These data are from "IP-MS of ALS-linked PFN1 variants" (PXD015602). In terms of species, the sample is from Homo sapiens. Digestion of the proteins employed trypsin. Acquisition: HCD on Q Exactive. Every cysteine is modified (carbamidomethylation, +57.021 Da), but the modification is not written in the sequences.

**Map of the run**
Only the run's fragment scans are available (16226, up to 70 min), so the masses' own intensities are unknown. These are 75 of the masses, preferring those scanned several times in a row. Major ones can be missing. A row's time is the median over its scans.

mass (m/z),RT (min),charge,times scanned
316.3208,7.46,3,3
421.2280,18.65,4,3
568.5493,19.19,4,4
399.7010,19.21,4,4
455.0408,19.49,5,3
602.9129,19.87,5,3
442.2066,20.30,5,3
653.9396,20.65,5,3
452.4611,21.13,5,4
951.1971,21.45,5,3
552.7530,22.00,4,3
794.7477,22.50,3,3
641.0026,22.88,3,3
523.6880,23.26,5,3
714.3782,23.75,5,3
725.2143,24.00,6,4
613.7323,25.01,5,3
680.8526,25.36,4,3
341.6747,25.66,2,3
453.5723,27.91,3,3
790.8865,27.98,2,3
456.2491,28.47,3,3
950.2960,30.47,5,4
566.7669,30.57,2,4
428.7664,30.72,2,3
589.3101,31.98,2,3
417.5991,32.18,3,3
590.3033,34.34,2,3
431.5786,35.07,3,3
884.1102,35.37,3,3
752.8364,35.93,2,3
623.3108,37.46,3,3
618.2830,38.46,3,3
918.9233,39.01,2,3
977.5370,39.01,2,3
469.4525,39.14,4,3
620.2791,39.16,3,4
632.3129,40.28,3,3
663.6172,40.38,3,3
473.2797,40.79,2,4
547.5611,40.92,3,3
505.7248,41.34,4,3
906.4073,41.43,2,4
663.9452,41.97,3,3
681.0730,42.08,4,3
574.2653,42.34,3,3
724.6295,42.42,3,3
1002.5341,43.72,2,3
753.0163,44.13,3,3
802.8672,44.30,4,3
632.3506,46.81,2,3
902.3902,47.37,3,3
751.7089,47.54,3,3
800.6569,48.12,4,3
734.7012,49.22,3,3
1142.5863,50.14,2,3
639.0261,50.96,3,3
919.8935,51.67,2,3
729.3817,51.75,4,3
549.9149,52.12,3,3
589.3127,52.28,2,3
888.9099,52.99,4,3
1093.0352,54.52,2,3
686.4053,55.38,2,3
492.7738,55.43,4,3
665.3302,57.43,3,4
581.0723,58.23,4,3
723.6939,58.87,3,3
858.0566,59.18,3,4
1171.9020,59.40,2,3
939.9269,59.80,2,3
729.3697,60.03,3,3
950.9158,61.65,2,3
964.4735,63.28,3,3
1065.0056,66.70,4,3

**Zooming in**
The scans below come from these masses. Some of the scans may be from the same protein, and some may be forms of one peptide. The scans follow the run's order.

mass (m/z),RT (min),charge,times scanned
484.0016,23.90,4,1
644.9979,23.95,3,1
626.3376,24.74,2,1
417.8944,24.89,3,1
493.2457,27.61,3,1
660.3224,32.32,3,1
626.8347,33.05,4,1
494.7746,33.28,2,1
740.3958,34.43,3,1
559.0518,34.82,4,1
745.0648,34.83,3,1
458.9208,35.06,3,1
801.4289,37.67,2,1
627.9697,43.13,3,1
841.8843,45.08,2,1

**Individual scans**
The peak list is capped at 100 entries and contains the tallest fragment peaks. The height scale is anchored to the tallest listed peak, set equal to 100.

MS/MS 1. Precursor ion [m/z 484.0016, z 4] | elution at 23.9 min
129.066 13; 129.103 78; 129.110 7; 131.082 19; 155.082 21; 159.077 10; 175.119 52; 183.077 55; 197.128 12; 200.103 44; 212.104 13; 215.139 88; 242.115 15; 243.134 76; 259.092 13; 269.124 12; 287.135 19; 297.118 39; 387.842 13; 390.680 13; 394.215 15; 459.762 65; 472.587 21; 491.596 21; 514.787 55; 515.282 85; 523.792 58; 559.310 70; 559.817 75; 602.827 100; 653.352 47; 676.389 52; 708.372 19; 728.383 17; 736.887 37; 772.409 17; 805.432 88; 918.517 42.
Peptide call: LEEAGGATSAQIEMNKKR [0.99]
From: Myosin-1 (MYH1, P12882) (or a close relative)
Interpreted peaks:
129.066 → int. AG
131.082 → int. SA-CO
159.077 → int. SA
175.119 → y_1
200.103 → int. AQ
215.139 → a_2
243.134 → b_2
259.092 → int. EE
269.124 → int. SAQ-H2O
287.135 → int. SAQ
394.215 → y_6-H2O²⁺
459.762 → y_7²⁺
514.787 → y_8-H2O²⁺
515.282 → y_8-NH3²⁺
523.792 → y_8²⁺
559.310 → y_9²⁺
559.817 → y_9²⁺ 13C
602.827 → y_10²⁺
653.352 → y_11²⁺
676.389 → y_5
708.372 → y_13-H2O²⁺
736.887 → y_14-H2O²⁺
772.409 → y_15-H2O²⁺
805.432 → y_6
918.517 → y_7

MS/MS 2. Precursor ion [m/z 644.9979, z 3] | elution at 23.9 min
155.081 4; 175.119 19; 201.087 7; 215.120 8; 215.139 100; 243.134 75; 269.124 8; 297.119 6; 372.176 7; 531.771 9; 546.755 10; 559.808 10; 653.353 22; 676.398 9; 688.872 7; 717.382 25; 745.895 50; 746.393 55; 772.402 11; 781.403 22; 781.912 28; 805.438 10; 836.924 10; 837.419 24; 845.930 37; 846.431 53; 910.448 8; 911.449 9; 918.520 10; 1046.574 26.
Same neutral mass as scan 1, at another charge and at about the same time. Recurring here: scan 1's b_2, y_1, y_5, y_6, y_7 and y_11²⁺.
Peptide call: LEEAGGATSAQIEMNKKR [0.99]
From: Myosin-1 (MYH1, P12882) (or a close relative)
Interpreted peaks:
175.119 → y_1
201.087 → int. EA
215.139 → a_2
243.134 → b_2
372.176 → b_3
653.353 → y_11²⁺
676.398 → y_5
688.872 → y_12²⁺
717.382 → y_13²⁺
745.895 → y_14²⁺
746.393 → y_14²⁺ 13C
772.402 → y_15-H2O²⁺
781.403 → y_15²⁺
805.438 → y_6
836.924 → y_16-H2O²⁺
837.419 → y_16-NH3²⁺
845.930 → y_16²⁺
846.431 → y_16²⁺ 13C
910.448 → y_17²⁺
918.520 → y_7
1046.574 → y_8

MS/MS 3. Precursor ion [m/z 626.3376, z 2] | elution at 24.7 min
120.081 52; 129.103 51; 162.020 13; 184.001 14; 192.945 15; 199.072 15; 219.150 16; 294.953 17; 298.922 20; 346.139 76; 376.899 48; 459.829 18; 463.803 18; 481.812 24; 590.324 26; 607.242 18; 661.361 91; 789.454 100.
Peptide call: ESFVKATVQSR [0.90]
From: Myosin-1 (MYH1, P12882)
Interpreted peaks:
120.081 → immonium F
199.072 → b_2-H2O
346.139 → b_3-H2O
590.324 → y_5
661.361 → y_6
789.454 → y_7

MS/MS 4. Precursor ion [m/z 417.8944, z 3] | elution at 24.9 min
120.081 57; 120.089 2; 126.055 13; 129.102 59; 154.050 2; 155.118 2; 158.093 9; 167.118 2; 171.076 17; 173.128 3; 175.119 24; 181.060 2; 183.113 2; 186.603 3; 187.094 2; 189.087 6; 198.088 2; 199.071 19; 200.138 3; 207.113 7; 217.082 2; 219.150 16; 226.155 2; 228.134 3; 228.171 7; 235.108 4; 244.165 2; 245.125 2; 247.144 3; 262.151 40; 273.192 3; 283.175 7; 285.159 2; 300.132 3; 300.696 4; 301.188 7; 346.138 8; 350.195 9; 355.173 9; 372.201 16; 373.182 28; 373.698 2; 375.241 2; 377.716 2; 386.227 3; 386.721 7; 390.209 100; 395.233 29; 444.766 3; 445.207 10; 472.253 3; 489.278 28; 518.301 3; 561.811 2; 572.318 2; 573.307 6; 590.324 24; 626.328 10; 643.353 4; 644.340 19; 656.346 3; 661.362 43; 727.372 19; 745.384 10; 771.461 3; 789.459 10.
Same neutral mass as scan 3, at another charge and at about the same time. Shared peaks include that scan's y_5, y_6 and y_7.
Peptide call: ESFVKATVQSR [0.99]
From: Myosin-1 (MYH1, P12882)
Interpreted peaks:
120.081 → immonium F
158.093 → y_1-NH3
175.119 → y_1
186.603 → y_3-H2O²⁺
187.094 → y_3-NH3²⁺
189.087 → a_2
199.071 → b_2-H2O
200.138 → int. KA
207.113 → int. SF-CO
217.082 → b_2
219.150 → int. FV-CO
228.134 → int. VQ
228.171 → int. VK
235.108 → int. SF
245.125 → y_2-NH3
247.144 → int. FV
262.151 → y_2
283.175 → int. KAT-H2O
301.188 → int. KAT
346.138 → b_3-H2O
372.201 → y_3-H2O
373.182 → y_3-NH3
375.241 → int. FVK
386.227 → y_7-H2O²⁺
386.721 → y_7-NH3²⁺
390.209 → y_3
395.233 → y_7²⁺
444.766 → y_8²⁺
445.207 → b_4-H2O
472.253 → y_4-NH3
489.278 → y_4
518.301 → y_9²⁺
561.811 → y_10²⁺
572.318 → y_5-H2O
573.307 → b_5-H2O
590.324 → y_5
643.353 → y_6-H2O
644.340 → b_6-H2O
661.362 → y_6
745.384 → b_7-H2O
789.459 → y_7

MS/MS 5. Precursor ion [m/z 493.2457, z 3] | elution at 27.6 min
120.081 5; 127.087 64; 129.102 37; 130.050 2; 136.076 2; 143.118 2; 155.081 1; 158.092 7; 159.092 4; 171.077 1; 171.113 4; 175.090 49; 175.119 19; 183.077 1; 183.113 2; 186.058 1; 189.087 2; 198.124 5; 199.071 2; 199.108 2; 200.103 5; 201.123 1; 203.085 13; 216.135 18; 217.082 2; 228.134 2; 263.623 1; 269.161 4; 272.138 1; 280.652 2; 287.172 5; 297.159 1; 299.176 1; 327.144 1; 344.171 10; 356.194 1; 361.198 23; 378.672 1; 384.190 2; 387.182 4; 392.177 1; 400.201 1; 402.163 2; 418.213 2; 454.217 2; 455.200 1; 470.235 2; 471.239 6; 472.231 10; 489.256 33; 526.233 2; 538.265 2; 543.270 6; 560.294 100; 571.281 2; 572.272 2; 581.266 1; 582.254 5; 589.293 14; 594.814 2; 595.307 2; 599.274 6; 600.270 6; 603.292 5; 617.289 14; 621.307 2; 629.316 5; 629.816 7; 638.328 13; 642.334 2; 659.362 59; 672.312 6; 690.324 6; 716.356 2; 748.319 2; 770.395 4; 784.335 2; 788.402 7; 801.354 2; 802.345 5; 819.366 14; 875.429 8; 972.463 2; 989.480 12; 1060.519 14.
Peptide call: AMSKANSEVAQWR [0.99]
From: Myosin-1 (MYH1, P12882)
Interpreted peaks:
143.118 → int. VA-CO
158.092 → y_1-NH3
159.092 → immonium W
171.113 → int. VA
175.090 → a_2
175.119 → y_1
189.087 → int. SE-CO
198.124 → int. SK-H2O
199.071 → int. SE-H2O
200.103 → int. AQ
203.085 → b_2
216.135 → int. SK
217.082 → int. SE
269.161 → int. SKA-H2O
272.138 → y_4-NH3²⁺
280.652 → y_4²⁺
287.172 → int. SKA
344.171 → y_2-NH3
361.198 → y_2
400.201 → b_4-H2O
402.163 → int. ANSE
418.213 → b_4
471.239 → b_5-H2O
543.270 → y_4-NH3
560.294 → y_4
594.814 → y_10²⁺
603.292 → b_6
629.316 → y_11-H2O²⁺
629.816 → y_11-NH3²⁺
638.328 → y_11²⁺
642.334 → y_5-NH3
659.362 → y_5
672.312 → b_7-H2O
690.324 → b_7
770.395 → y_6-H2O
788.402 → y_6
801.354 → b_8-H2O
802.345 → b_8-NH3
819.366 → b_8
875.429 → y_7
989.480 → b_10
1060.519 → y_9

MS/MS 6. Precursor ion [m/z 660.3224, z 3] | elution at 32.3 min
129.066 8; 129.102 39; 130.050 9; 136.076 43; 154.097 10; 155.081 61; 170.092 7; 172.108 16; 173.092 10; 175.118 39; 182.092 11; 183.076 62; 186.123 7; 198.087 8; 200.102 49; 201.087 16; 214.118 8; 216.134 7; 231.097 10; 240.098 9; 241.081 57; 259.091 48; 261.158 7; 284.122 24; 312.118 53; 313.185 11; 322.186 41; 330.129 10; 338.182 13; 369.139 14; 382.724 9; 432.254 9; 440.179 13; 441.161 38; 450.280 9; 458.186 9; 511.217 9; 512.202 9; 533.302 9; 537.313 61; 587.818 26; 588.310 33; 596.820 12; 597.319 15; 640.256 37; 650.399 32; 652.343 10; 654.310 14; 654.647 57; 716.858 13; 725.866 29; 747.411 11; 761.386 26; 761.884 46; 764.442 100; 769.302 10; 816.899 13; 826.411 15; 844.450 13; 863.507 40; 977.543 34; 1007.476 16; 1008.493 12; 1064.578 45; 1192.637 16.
Peptide call: QAEEAEEQSNVNLSKFR [0.99]
From: Myosin-1 (MYH1, P12882)
Interpreted peaks:
172.108 → a_2
173.092 → int. AE-CO
175.118 → y_1
182.092 → b_2-H2O
183.076 → b_2-NH3
186.123 → int. NV-CO
200.102 → b_2
201.087 → int. AE
214.118 → int. NV
216.134 → int. SK
231.097 → int. EE-CO
241.081 → int. EE-H2O
259.091 → int. EE
312.118 → b_3-NH3
322.186 → y_2
330.129 → int. AEE
382.724 → y_6²⁺
432.254 → y_7²⁺
440.179 → b_4-H2O
441.161 → b_4-NH3
450.280 → y_3
458.186 → b_4
511.217 → b_5-H2O
512.202 → b_5-NH3
537.313 → y_4
587.818 → y_10-H2O²⁺
588.310 → y_10-NH3²⁺
596.820 → y_10²⁺
597.319 → y_10²⁺ 13C
640.256 → b_6-H2O
650.399 → y_5
652.343 → y_11-H2O²⁺
654.310 → parent-H2O³⁺
654.647 → parent-NH3³⁺
716.858 → y_12-H2O²⁺
725.866 → y_12²⁺
747.411 → y_6-NH3
761.386 → y_13²⁺
761.884 → y_13²⁺ 13C
764.442 → y_6
769.302 → b_7-H2O
816.899 → y_14-H2O²⁺
863.507 → y_7
977.543 → y_8
1064.578 → y_9
1192.637 → y_10

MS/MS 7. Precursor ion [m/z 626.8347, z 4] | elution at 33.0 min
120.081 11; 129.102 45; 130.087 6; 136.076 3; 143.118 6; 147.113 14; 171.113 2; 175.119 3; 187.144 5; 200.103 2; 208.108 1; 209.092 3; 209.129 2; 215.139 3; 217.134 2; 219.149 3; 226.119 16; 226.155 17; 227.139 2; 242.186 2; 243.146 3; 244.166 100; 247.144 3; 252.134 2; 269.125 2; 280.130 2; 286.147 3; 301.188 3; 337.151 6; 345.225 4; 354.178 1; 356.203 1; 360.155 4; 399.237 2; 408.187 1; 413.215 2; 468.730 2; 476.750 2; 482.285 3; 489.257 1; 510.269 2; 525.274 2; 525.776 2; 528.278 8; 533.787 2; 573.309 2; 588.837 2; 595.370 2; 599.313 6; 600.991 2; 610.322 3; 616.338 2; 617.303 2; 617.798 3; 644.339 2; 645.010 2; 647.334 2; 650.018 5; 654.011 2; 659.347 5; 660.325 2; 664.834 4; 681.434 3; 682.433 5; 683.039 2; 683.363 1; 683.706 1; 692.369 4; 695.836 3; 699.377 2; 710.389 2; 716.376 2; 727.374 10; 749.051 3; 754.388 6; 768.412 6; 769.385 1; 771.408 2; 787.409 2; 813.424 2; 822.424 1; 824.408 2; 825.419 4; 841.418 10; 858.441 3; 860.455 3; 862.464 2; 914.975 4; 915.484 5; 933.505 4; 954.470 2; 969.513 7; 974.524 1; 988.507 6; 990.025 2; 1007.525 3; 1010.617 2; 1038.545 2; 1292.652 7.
Peptide call: ERIEAQNKPFDAKTSVFVAEPK [0.99]
From: Myosin-8 (MYH8, P13535)
Interpreted peaks:
120.081 → immonium F
129.102 → y_1-H2O
130.087 → y_1-NH3
143.118 → int. VA-CO
147.113 → y_1
171.113 → int. VA
200.103 → int. AQ
219.149 → int. VF-CO
226.155 → y_2-H2O
227.139 → y_2-NH3
243.146 → int. NK
244.166 → y_2
247.144 → int. VF
269.125 → b_2-NH3
301.188 → int. AKT
360.155 → int. PFD
399.237 → b_3
476.750 → b_8-NH3²⁺
510.269 → b_4-H2O
525.274 → b_9-NH3²⁺
525.776 → b_9-NH3²⁺ 13C
528.278 → b_4
533.787 → b_9²⁺
588.837 → y_11²⁺
599.313 → b_5
664.834 → b_11²⁺
699.377 → a_6
727.374 → b_6
754.388 → b_20³⁺
768.412 → y_14²⁺
813.424 → a_7
841.418 → b_7
858.441 → b_15²⁺
969.513 → b_8

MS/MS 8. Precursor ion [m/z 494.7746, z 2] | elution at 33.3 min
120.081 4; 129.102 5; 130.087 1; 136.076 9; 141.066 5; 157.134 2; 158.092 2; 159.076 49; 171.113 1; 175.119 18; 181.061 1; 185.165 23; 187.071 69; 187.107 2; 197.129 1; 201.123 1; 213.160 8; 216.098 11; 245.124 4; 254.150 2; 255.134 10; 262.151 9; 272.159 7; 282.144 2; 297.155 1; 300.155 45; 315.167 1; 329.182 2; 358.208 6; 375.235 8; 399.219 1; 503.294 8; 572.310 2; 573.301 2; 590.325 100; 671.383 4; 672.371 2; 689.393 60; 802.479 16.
Peptide call: DALVSQLSR [0.99]
From: Myosin-8 (MYH8, P13535)
Interpreted peaks:
158.092 → y_1-NH3
159.076 → a_2
175.119 → y_1
185.165 → int. LV-CO
187.071 → b_2
187.107 → int. VS
201.123 → int. LS
213.160 → int. LV
216.098 → int. SQ
245.124 → y_2-NH3
262.151 → y_2
272.159 → a_3
282.144 → b_3-H2O
297.155 → int. VSQ-H2O
300.155 → b_3
315.167 → int. VSQ
329.182 → int. SQL
358.208 → y_3-NH3
375.235 → y_3
399.219 → b_4
503.294 → y_4
572.310 → y_5-H2O
573.301 → y_5-NH3
590.325 → y_5
671.383 → y_6-H2O
672.371 → y_6-NH3
689.393 → y_6
802.479 → y_7

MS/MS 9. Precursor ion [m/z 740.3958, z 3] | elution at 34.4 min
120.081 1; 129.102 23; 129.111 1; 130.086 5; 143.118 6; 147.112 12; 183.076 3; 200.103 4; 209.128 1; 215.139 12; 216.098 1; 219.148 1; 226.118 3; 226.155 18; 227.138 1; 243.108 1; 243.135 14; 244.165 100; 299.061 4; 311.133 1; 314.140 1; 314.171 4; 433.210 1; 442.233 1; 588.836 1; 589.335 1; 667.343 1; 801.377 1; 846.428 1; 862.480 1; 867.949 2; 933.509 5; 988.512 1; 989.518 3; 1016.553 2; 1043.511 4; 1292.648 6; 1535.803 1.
Against scan 7, the neutral mass is about 285.14 Da lighter. Recurring here: that scan's y_1, y_2 and y_11²⁺. Moved by the same mass: that scan's b_4 to 243.135 (b_2 here), b_5 to 314.171 (b_3 here), b_6 to 442.233 (b_4 here).
Peptide call: IEAQNKPFDAKTSVFVAEPK [0.90]
From: Myosin-8 (MYH8, P13535)
Interpreted peaks:
120.081 → immonium F
129.102 → y_1-H2O
130.086 → y_1-NH3
147.112 → y_1
200.103 → int. AQ
215.139 → a_2
226.155 → y_2-H2O
227.138 → y_2-NH3
243.108 → int. QN
243.135 → b_2
244.165 → y_2
314.171 → b_3
442.233 → b_4
588.836 → y_11²⁺
589.335 → y_11²⁺ 13C
667.343 → b_6-NH3
988.512 → b_18²⁺
1043.511 → b_9
1535.803 → y_14

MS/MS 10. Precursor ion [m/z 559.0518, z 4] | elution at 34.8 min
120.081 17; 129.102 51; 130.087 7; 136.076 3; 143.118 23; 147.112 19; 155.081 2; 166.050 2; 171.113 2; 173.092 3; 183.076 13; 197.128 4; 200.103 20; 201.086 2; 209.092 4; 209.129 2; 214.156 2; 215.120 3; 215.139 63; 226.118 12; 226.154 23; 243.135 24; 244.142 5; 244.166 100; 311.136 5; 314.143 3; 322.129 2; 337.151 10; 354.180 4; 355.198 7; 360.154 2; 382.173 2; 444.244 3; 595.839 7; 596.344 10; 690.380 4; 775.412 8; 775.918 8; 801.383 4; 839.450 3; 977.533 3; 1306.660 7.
Peptide call: IEAQNKPFDAKTSVFVVDPK [0.90]
From: Myosin-1 (MYH1, P12882) (or a close relative)
Interpreted peaks:
120.081 → immonium F
129.102 → y_1-H2O
130.087 → y_1-NH3
147.112 → y_1
173.092 → int. EA-CO
183.076 → int. EA-H2O
200.103 → int. AQ
201.086 → int. EA
215.139 → a_2
226.154 → y_2-H2O
243.135 → b_2
244.166 → y_2
314.143 → int. AQN
360.154 → int. PFD
595.839 → y_11²⁺
596.344 → y_11²⁺ 13C
775.412 → y_14²⁺
775.918 → y_14²⁺ 13C
839.450 → y_15²⁺

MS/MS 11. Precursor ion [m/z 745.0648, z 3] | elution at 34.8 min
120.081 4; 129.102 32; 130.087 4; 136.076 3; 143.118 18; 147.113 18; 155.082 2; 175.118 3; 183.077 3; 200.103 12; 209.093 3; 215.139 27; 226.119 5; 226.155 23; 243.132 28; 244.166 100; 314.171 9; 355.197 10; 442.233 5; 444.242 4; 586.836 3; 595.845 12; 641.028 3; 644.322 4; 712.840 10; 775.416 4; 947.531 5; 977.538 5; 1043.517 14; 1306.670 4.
The same neutral mass as scan 10, in a different charge state and at about the same time. Recurring here: that scan's b_2, y_1, y_2, y_11²⁺ and y_14²⁺.
Peptide call: IEAQNKPFDAKTSVFVVDPK [0.90]
From: Myosin-1 (MYH1, P12882) (or a close relative)
Interpreted peaks:
120.081 → immonium F
129.102 → y_1-H2O
130.087 → y_1-NH3
147.113 → y_1
200.103 → int. AQ
215.139 → a_2
226.155 → y_2-H2O
243.132 → b_2
244.166 → y_2
314.171 → b_3
442.233 → b_4
586.836 → y_11-H2O²⁺
595.845 → y_11²⁺
775.416 → y_14²⁺
1043.517 → b_9

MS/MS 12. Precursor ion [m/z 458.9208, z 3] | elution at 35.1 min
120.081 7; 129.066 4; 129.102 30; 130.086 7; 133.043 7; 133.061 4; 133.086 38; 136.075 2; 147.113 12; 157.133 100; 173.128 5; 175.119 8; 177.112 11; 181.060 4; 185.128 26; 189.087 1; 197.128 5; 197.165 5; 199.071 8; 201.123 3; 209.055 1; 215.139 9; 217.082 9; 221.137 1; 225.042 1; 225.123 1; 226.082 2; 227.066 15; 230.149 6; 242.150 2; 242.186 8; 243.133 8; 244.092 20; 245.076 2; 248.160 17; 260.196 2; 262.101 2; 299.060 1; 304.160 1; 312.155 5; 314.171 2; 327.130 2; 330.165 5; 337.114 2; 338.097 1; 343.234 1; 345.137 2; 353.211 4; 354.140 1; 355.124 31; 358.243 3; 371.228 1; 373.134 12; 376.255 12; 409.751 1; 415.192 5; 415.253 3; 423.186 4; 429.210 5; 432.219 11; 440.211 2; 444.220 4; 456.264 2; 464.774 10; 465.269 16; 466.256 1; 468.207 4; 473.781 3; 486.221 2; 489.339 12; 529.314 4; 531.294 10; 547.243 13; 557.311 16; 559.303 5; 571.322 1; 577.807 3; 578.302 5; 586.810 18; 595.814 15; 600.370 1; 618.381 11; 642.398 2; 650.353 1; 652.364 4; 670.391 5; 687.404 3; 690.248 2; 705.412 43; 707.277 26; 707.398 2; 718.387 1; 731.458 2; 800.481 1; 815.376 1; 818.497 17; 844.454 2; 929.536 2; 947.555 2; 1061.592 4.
Peptide call: ALEDQLSEIKTK [0.99]
From: Myosin-1 (MYH1, P12882)
Interpreted peaks:
129.102 → y_1-H2O
130.086 → y_1-NH3
147.113 → y_1
157.133 → a_2
173.128 → int. LS-CO
185.128 → b_2
189.087 → int. SE-CO
199.071 → int. SE-H2O
201.123 → int. LS
215.139 → int. LE-CO
217.082 → int. SE
225.123 → int. LE-H2O
227.066 → int. ED-H2O
230.149 → y_2-H2O
242.150 → int. QL
242.186 → int. IK
243.133 → int. LE
244.092 → int. DQ
245.076 → int. ED
248.160 → y_2
312.155 → int. LSE-H2O
314.171 → b_3
330.165 → int. LSE
343.234 → int. IKT
353.211 → y_6²⁺
355.124 → int. EDQ-H2O
358.243 → y_3-H2O
371.228 → int. EIK
373.134 → int. EDQ
376.255 → y_3
409.751 → y_7²⁺
464.774 → y_8-H2O²⁺
465.269 → y_8-NH3²⁺
473.781 → y_8²⁺
486.221 → int. LEDQ
489.339 → y_4
531.294 → y_9²⁺
586.810 → y_10-H2O²⁺
595.814 → y_10²⁺
600.370 → y_5-H2O
618.381 → y_5
652.364 → y_11²⁺
687.404 → y_6-H2O
705.412 → y_6
800.481 → y_7-H2O
818.497 → y_7
929.536 → y_8-NH3

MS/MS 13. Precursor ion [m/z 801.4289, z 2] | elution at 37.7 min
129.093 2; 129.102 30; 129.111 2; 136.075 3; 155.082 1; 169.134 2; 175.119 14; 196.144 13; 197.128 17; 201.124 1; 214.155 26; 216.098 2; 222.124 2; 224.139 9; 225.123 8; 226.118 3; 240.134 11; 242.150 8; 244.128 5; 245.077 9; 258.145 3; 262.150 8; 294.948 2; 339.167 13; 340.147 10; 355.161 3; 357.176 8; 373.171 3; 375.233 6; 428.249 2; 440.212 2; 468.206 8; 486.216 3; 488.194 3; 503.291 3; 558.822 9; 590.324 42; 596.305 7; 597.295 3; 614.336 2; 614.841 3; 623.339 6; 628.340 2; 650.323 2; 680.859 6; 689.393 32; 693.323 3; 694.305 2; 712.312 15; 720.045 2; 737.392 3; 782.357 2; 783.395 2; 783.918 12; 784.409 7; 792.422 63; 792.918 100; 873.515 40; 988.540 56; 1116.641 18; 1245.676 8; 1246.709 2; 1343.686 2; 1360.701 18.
Against scan 8, the neutral mass is about 613.31 Da heavier. The peaks in common include that scan's y_1, y_2, y_3, y_4, y_5 and y_6.
Peptide call: QLDEKDALVSQLSR [0.99]
From: Myosin-8 (MYH8, P13535)
Interpreted peaks:
129.111 → immonium R
175.119 → y_1
201.124 → int. LS
214.155 → a_2
216.098 → int. SQ
224.139 → b_2-H2O
225.123 → b_2-NH3
240.134 → int. EK-H2O
242.150 → b_2
244.128 → int. KD
245.077 → int. DE
258.145 → int. EK
262.150 → y_2
339.167 → b_3-H2O
340.147 → b_3-NH3
355.161 → int. DEK-H2O
357.176 → b_3
373.171 → int. DEK
375.233 → y_3
428.249 → y_8-H2O²⁺
468.206 → b_4-H2O
486.216 → b_4
488.194 → int. DEKD
503.291 → y_4
558.822 → y_10²⁺
590.324 → y_5
596.305 → b_5-H2O
614.336 → y_11-H2O²⁺
614.841 → y_11-H2O²⁺ 13C
623.339 → y_11²⁺
680.859 → y_12²⁺
689.393 → y_6
712.312 → b_6-NH3
737.392 → y_13²⁺
782.357 → b_7-H2O
792.422 → parent-H2O²⁺
792.918 → parent-NH3²⁺
873.515 → y_8
988.540 → y_9
1116.641 → y_10
1245.676 → y_11
1343.686 → y_12-NH3
1360.701 → y_12

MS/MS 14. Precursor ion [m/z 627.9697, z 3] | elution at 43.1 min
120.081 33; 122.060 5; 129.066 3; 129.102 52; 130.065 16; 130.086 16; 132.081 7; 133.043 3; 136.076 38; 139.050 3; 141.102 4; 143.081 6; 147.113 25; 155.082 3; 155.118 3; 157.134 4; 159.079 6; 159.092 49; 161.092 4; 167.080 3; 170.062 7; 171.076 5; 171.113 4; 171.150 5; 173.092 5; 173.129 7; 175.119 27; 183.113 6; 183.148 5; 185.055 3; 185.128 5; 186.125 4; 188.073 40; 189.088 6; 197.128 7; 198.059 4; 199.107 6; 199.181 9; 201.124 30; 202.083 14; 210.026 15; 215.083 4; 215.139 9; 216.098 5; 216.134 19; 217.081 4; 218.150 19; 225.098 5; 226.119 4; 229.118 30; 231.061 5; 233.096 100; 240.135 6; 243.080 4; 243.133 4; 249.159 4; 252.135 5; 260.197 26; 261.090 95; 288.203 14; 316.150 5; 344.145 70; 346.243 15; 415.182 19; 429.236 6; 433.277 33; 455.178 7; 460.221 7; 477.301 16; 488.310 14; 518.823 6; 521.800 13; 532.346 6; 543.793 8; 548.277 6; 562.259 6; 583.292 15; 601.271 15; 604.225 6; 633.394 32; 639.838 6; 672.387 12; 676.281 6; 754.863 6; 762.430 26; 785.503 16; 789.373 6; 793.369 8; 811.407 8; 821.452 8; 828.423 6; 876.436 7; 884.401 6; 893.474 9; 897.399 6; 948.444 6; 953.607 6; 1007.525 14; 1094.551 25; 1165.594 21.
Peptide call: MEIDDLASNMETVSKAK [0.99]
From: Myosin-1 (MYH1, P12882)
Interpreted peaks:
129.102 → y_1-H2O
130.086 → y_1-NH3
147.113 → y_1
201.124 → y_2-NH3
218.150 → y_2
233.096 → a_2
243.080 → b_2-H2O
261.090 → b_2
344.145 → int. IDD
346.243 → y_3
415.182 → int. DDLA
433.277 → y_4
532.346 → y_5
583.292 → y_11²⁺
604.225 → b_5
633.394 → y_6
639.838 → y_12²⁺
754.863 → y_14²⁺
762.430 → y_7
811.407 → y_15²⁺
876.436 → y_8-NH3
893.474 → y_8
1007.525 → y_9
1094.551 → y_10
1165.594 → y_11

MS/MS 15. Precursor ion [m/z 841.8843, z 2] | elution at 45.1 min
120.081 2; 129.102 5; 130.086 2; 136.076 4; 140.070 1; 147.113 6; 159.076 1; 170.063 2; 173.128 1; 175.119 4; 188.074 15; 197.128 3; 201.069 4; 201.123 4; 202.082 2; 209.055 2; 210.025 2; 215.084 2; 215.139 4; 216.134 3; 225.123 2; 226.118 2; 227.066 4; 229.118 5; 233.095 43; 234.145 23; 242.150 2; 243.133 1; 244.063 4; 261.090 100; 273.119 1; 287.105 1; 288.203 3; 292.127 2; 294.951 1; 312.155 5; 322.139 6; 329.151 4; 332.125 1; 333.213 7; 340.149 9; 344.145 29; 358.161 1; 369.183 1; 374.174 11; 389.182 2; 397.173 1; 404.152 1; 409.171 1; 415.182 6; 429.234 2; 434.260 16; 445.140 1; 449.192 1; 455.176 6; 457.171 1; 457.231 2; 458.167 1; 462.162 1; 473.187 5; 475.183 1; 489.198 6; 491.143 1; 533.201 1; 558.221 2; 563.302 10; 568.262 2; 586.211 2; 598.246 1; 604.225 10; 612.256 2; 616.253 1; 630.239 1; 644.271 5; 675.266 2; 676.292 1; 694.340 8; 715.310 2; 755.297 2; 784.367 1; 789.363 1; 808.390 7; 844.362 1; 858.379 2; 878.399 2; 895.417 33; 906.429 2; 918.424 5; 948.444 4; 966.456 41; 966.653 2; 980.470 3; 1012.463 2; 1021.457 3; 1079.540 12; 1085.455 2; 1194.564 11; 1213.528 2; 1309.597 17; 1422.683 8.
Compared with scan 14, the neutral mass is about 199.13 Da lighter. Shared peaks include that scan's b_2, b_5 and y_1. Moved by the same mass: that scan's y_4 to 234.145 (y_2 here), y_5 to 333.213 (y_3 here), y_6 to 434.260 (y_4 here), y_7 to 563.302 (y_5 here), y_8 to 694.340 (y_6 here).
Peptide call: MEIDDLASNMETVSK [0.99]
From: Myosin-1 (MYH1, P12882)
Interpreted peaks:
129.102 → y_1-H2O
130.086 → y_1-NH3
147.113 → y_1
159.076 → int. AS
173.128 → int. TV-CO
201.123 → int. TV
202.082 → int. SN
215.139 → int. EI-CO
216.134 → y_2-H2O
225.123 → int. EI-H2O
229.118 → int. ID
233.095 → a_2
234.145 → y_2
243.133 → int. EI
261.090 → b_2
273.119 → int. ASN
333.213 → y_3
340.149 → int. EID-H2O
344.145 → int. IDD
358.161 → int. EID
374.174 → b_3
415.182 → int. DDLA
434.260 → y_4
457.231 → int. IDDL
462.162 → int. SNME
473.187 → int. EIDD
489.198 → b_4
563.302 → y_5
604.225 → b_5
694.340 → y_6
808.390 → y_7
878.399 → y_8-NH3
895.417 → y_8
948.444 → y_9-H2O
966.456 → y_9
1079.540 → y_10
1194.564 → y_11
1309.597 → y_12
1422.683 → y_13

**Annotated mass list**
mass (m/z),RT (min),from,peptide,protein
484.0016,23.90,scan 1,LEEAGGATSAQIEMNKKR,MYH1 (or a close relative)
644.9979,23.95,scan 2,LEEAGGATSAQIEMNKKR,MYH1 (or a close relative)
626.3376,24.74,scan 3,ESFVKATVQSR,MYH1
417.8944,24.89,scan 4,ESFVKATVQSR,MYH1
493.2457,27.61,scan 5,AMSKANSEVAQWR,MYH1
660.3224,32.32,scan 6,QAEEAEEQSNVNLSKFR,MYH1
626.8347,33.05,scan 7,ERIEAQNKPFDAKTSVFVAEPK,MYH8
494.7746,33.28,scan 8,DALVSQLSR,MYH8
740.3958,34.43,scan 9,IEAQNKPFDAKTSVFVAEPK,MYH8
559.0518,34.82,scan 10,IEAQNKPFDAKTSVFVVDPK,MYH1 (or a close relative)
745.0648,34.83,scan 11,IEAQNKPFDAKTSVFVVDPK,MYH1 (or a close relative)
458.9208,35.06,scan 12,ALEDQLSEIKTK,MYH1
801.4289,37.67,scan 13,QLDEKDALVSQLSR,MYH8
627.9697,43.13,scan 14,MEIDDLASNMETVSKAK,MYH1
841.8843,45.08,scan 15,MEIDDLASNMETVSK,MYH1

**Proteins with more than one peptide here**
- Scans 1, 2, 3, 4, 5, 6, 10, 11, 12, 14 and 15: 8 peptides of Myosin-1 (MYH1, P12882). These scans cover residues 25-55, 1154-1171, 1230-1246, 1255-1266, 1364-1376 and 1885-1901 of its 1939 residues. 2 of the peptides could also come from a close relative.
- Scans 7, 8, 9 and 13: 4 peptides of Myosin-8 (MYH8, P13535). These scans cover residues 25-46 and 1293-1306 of its 1937 residues.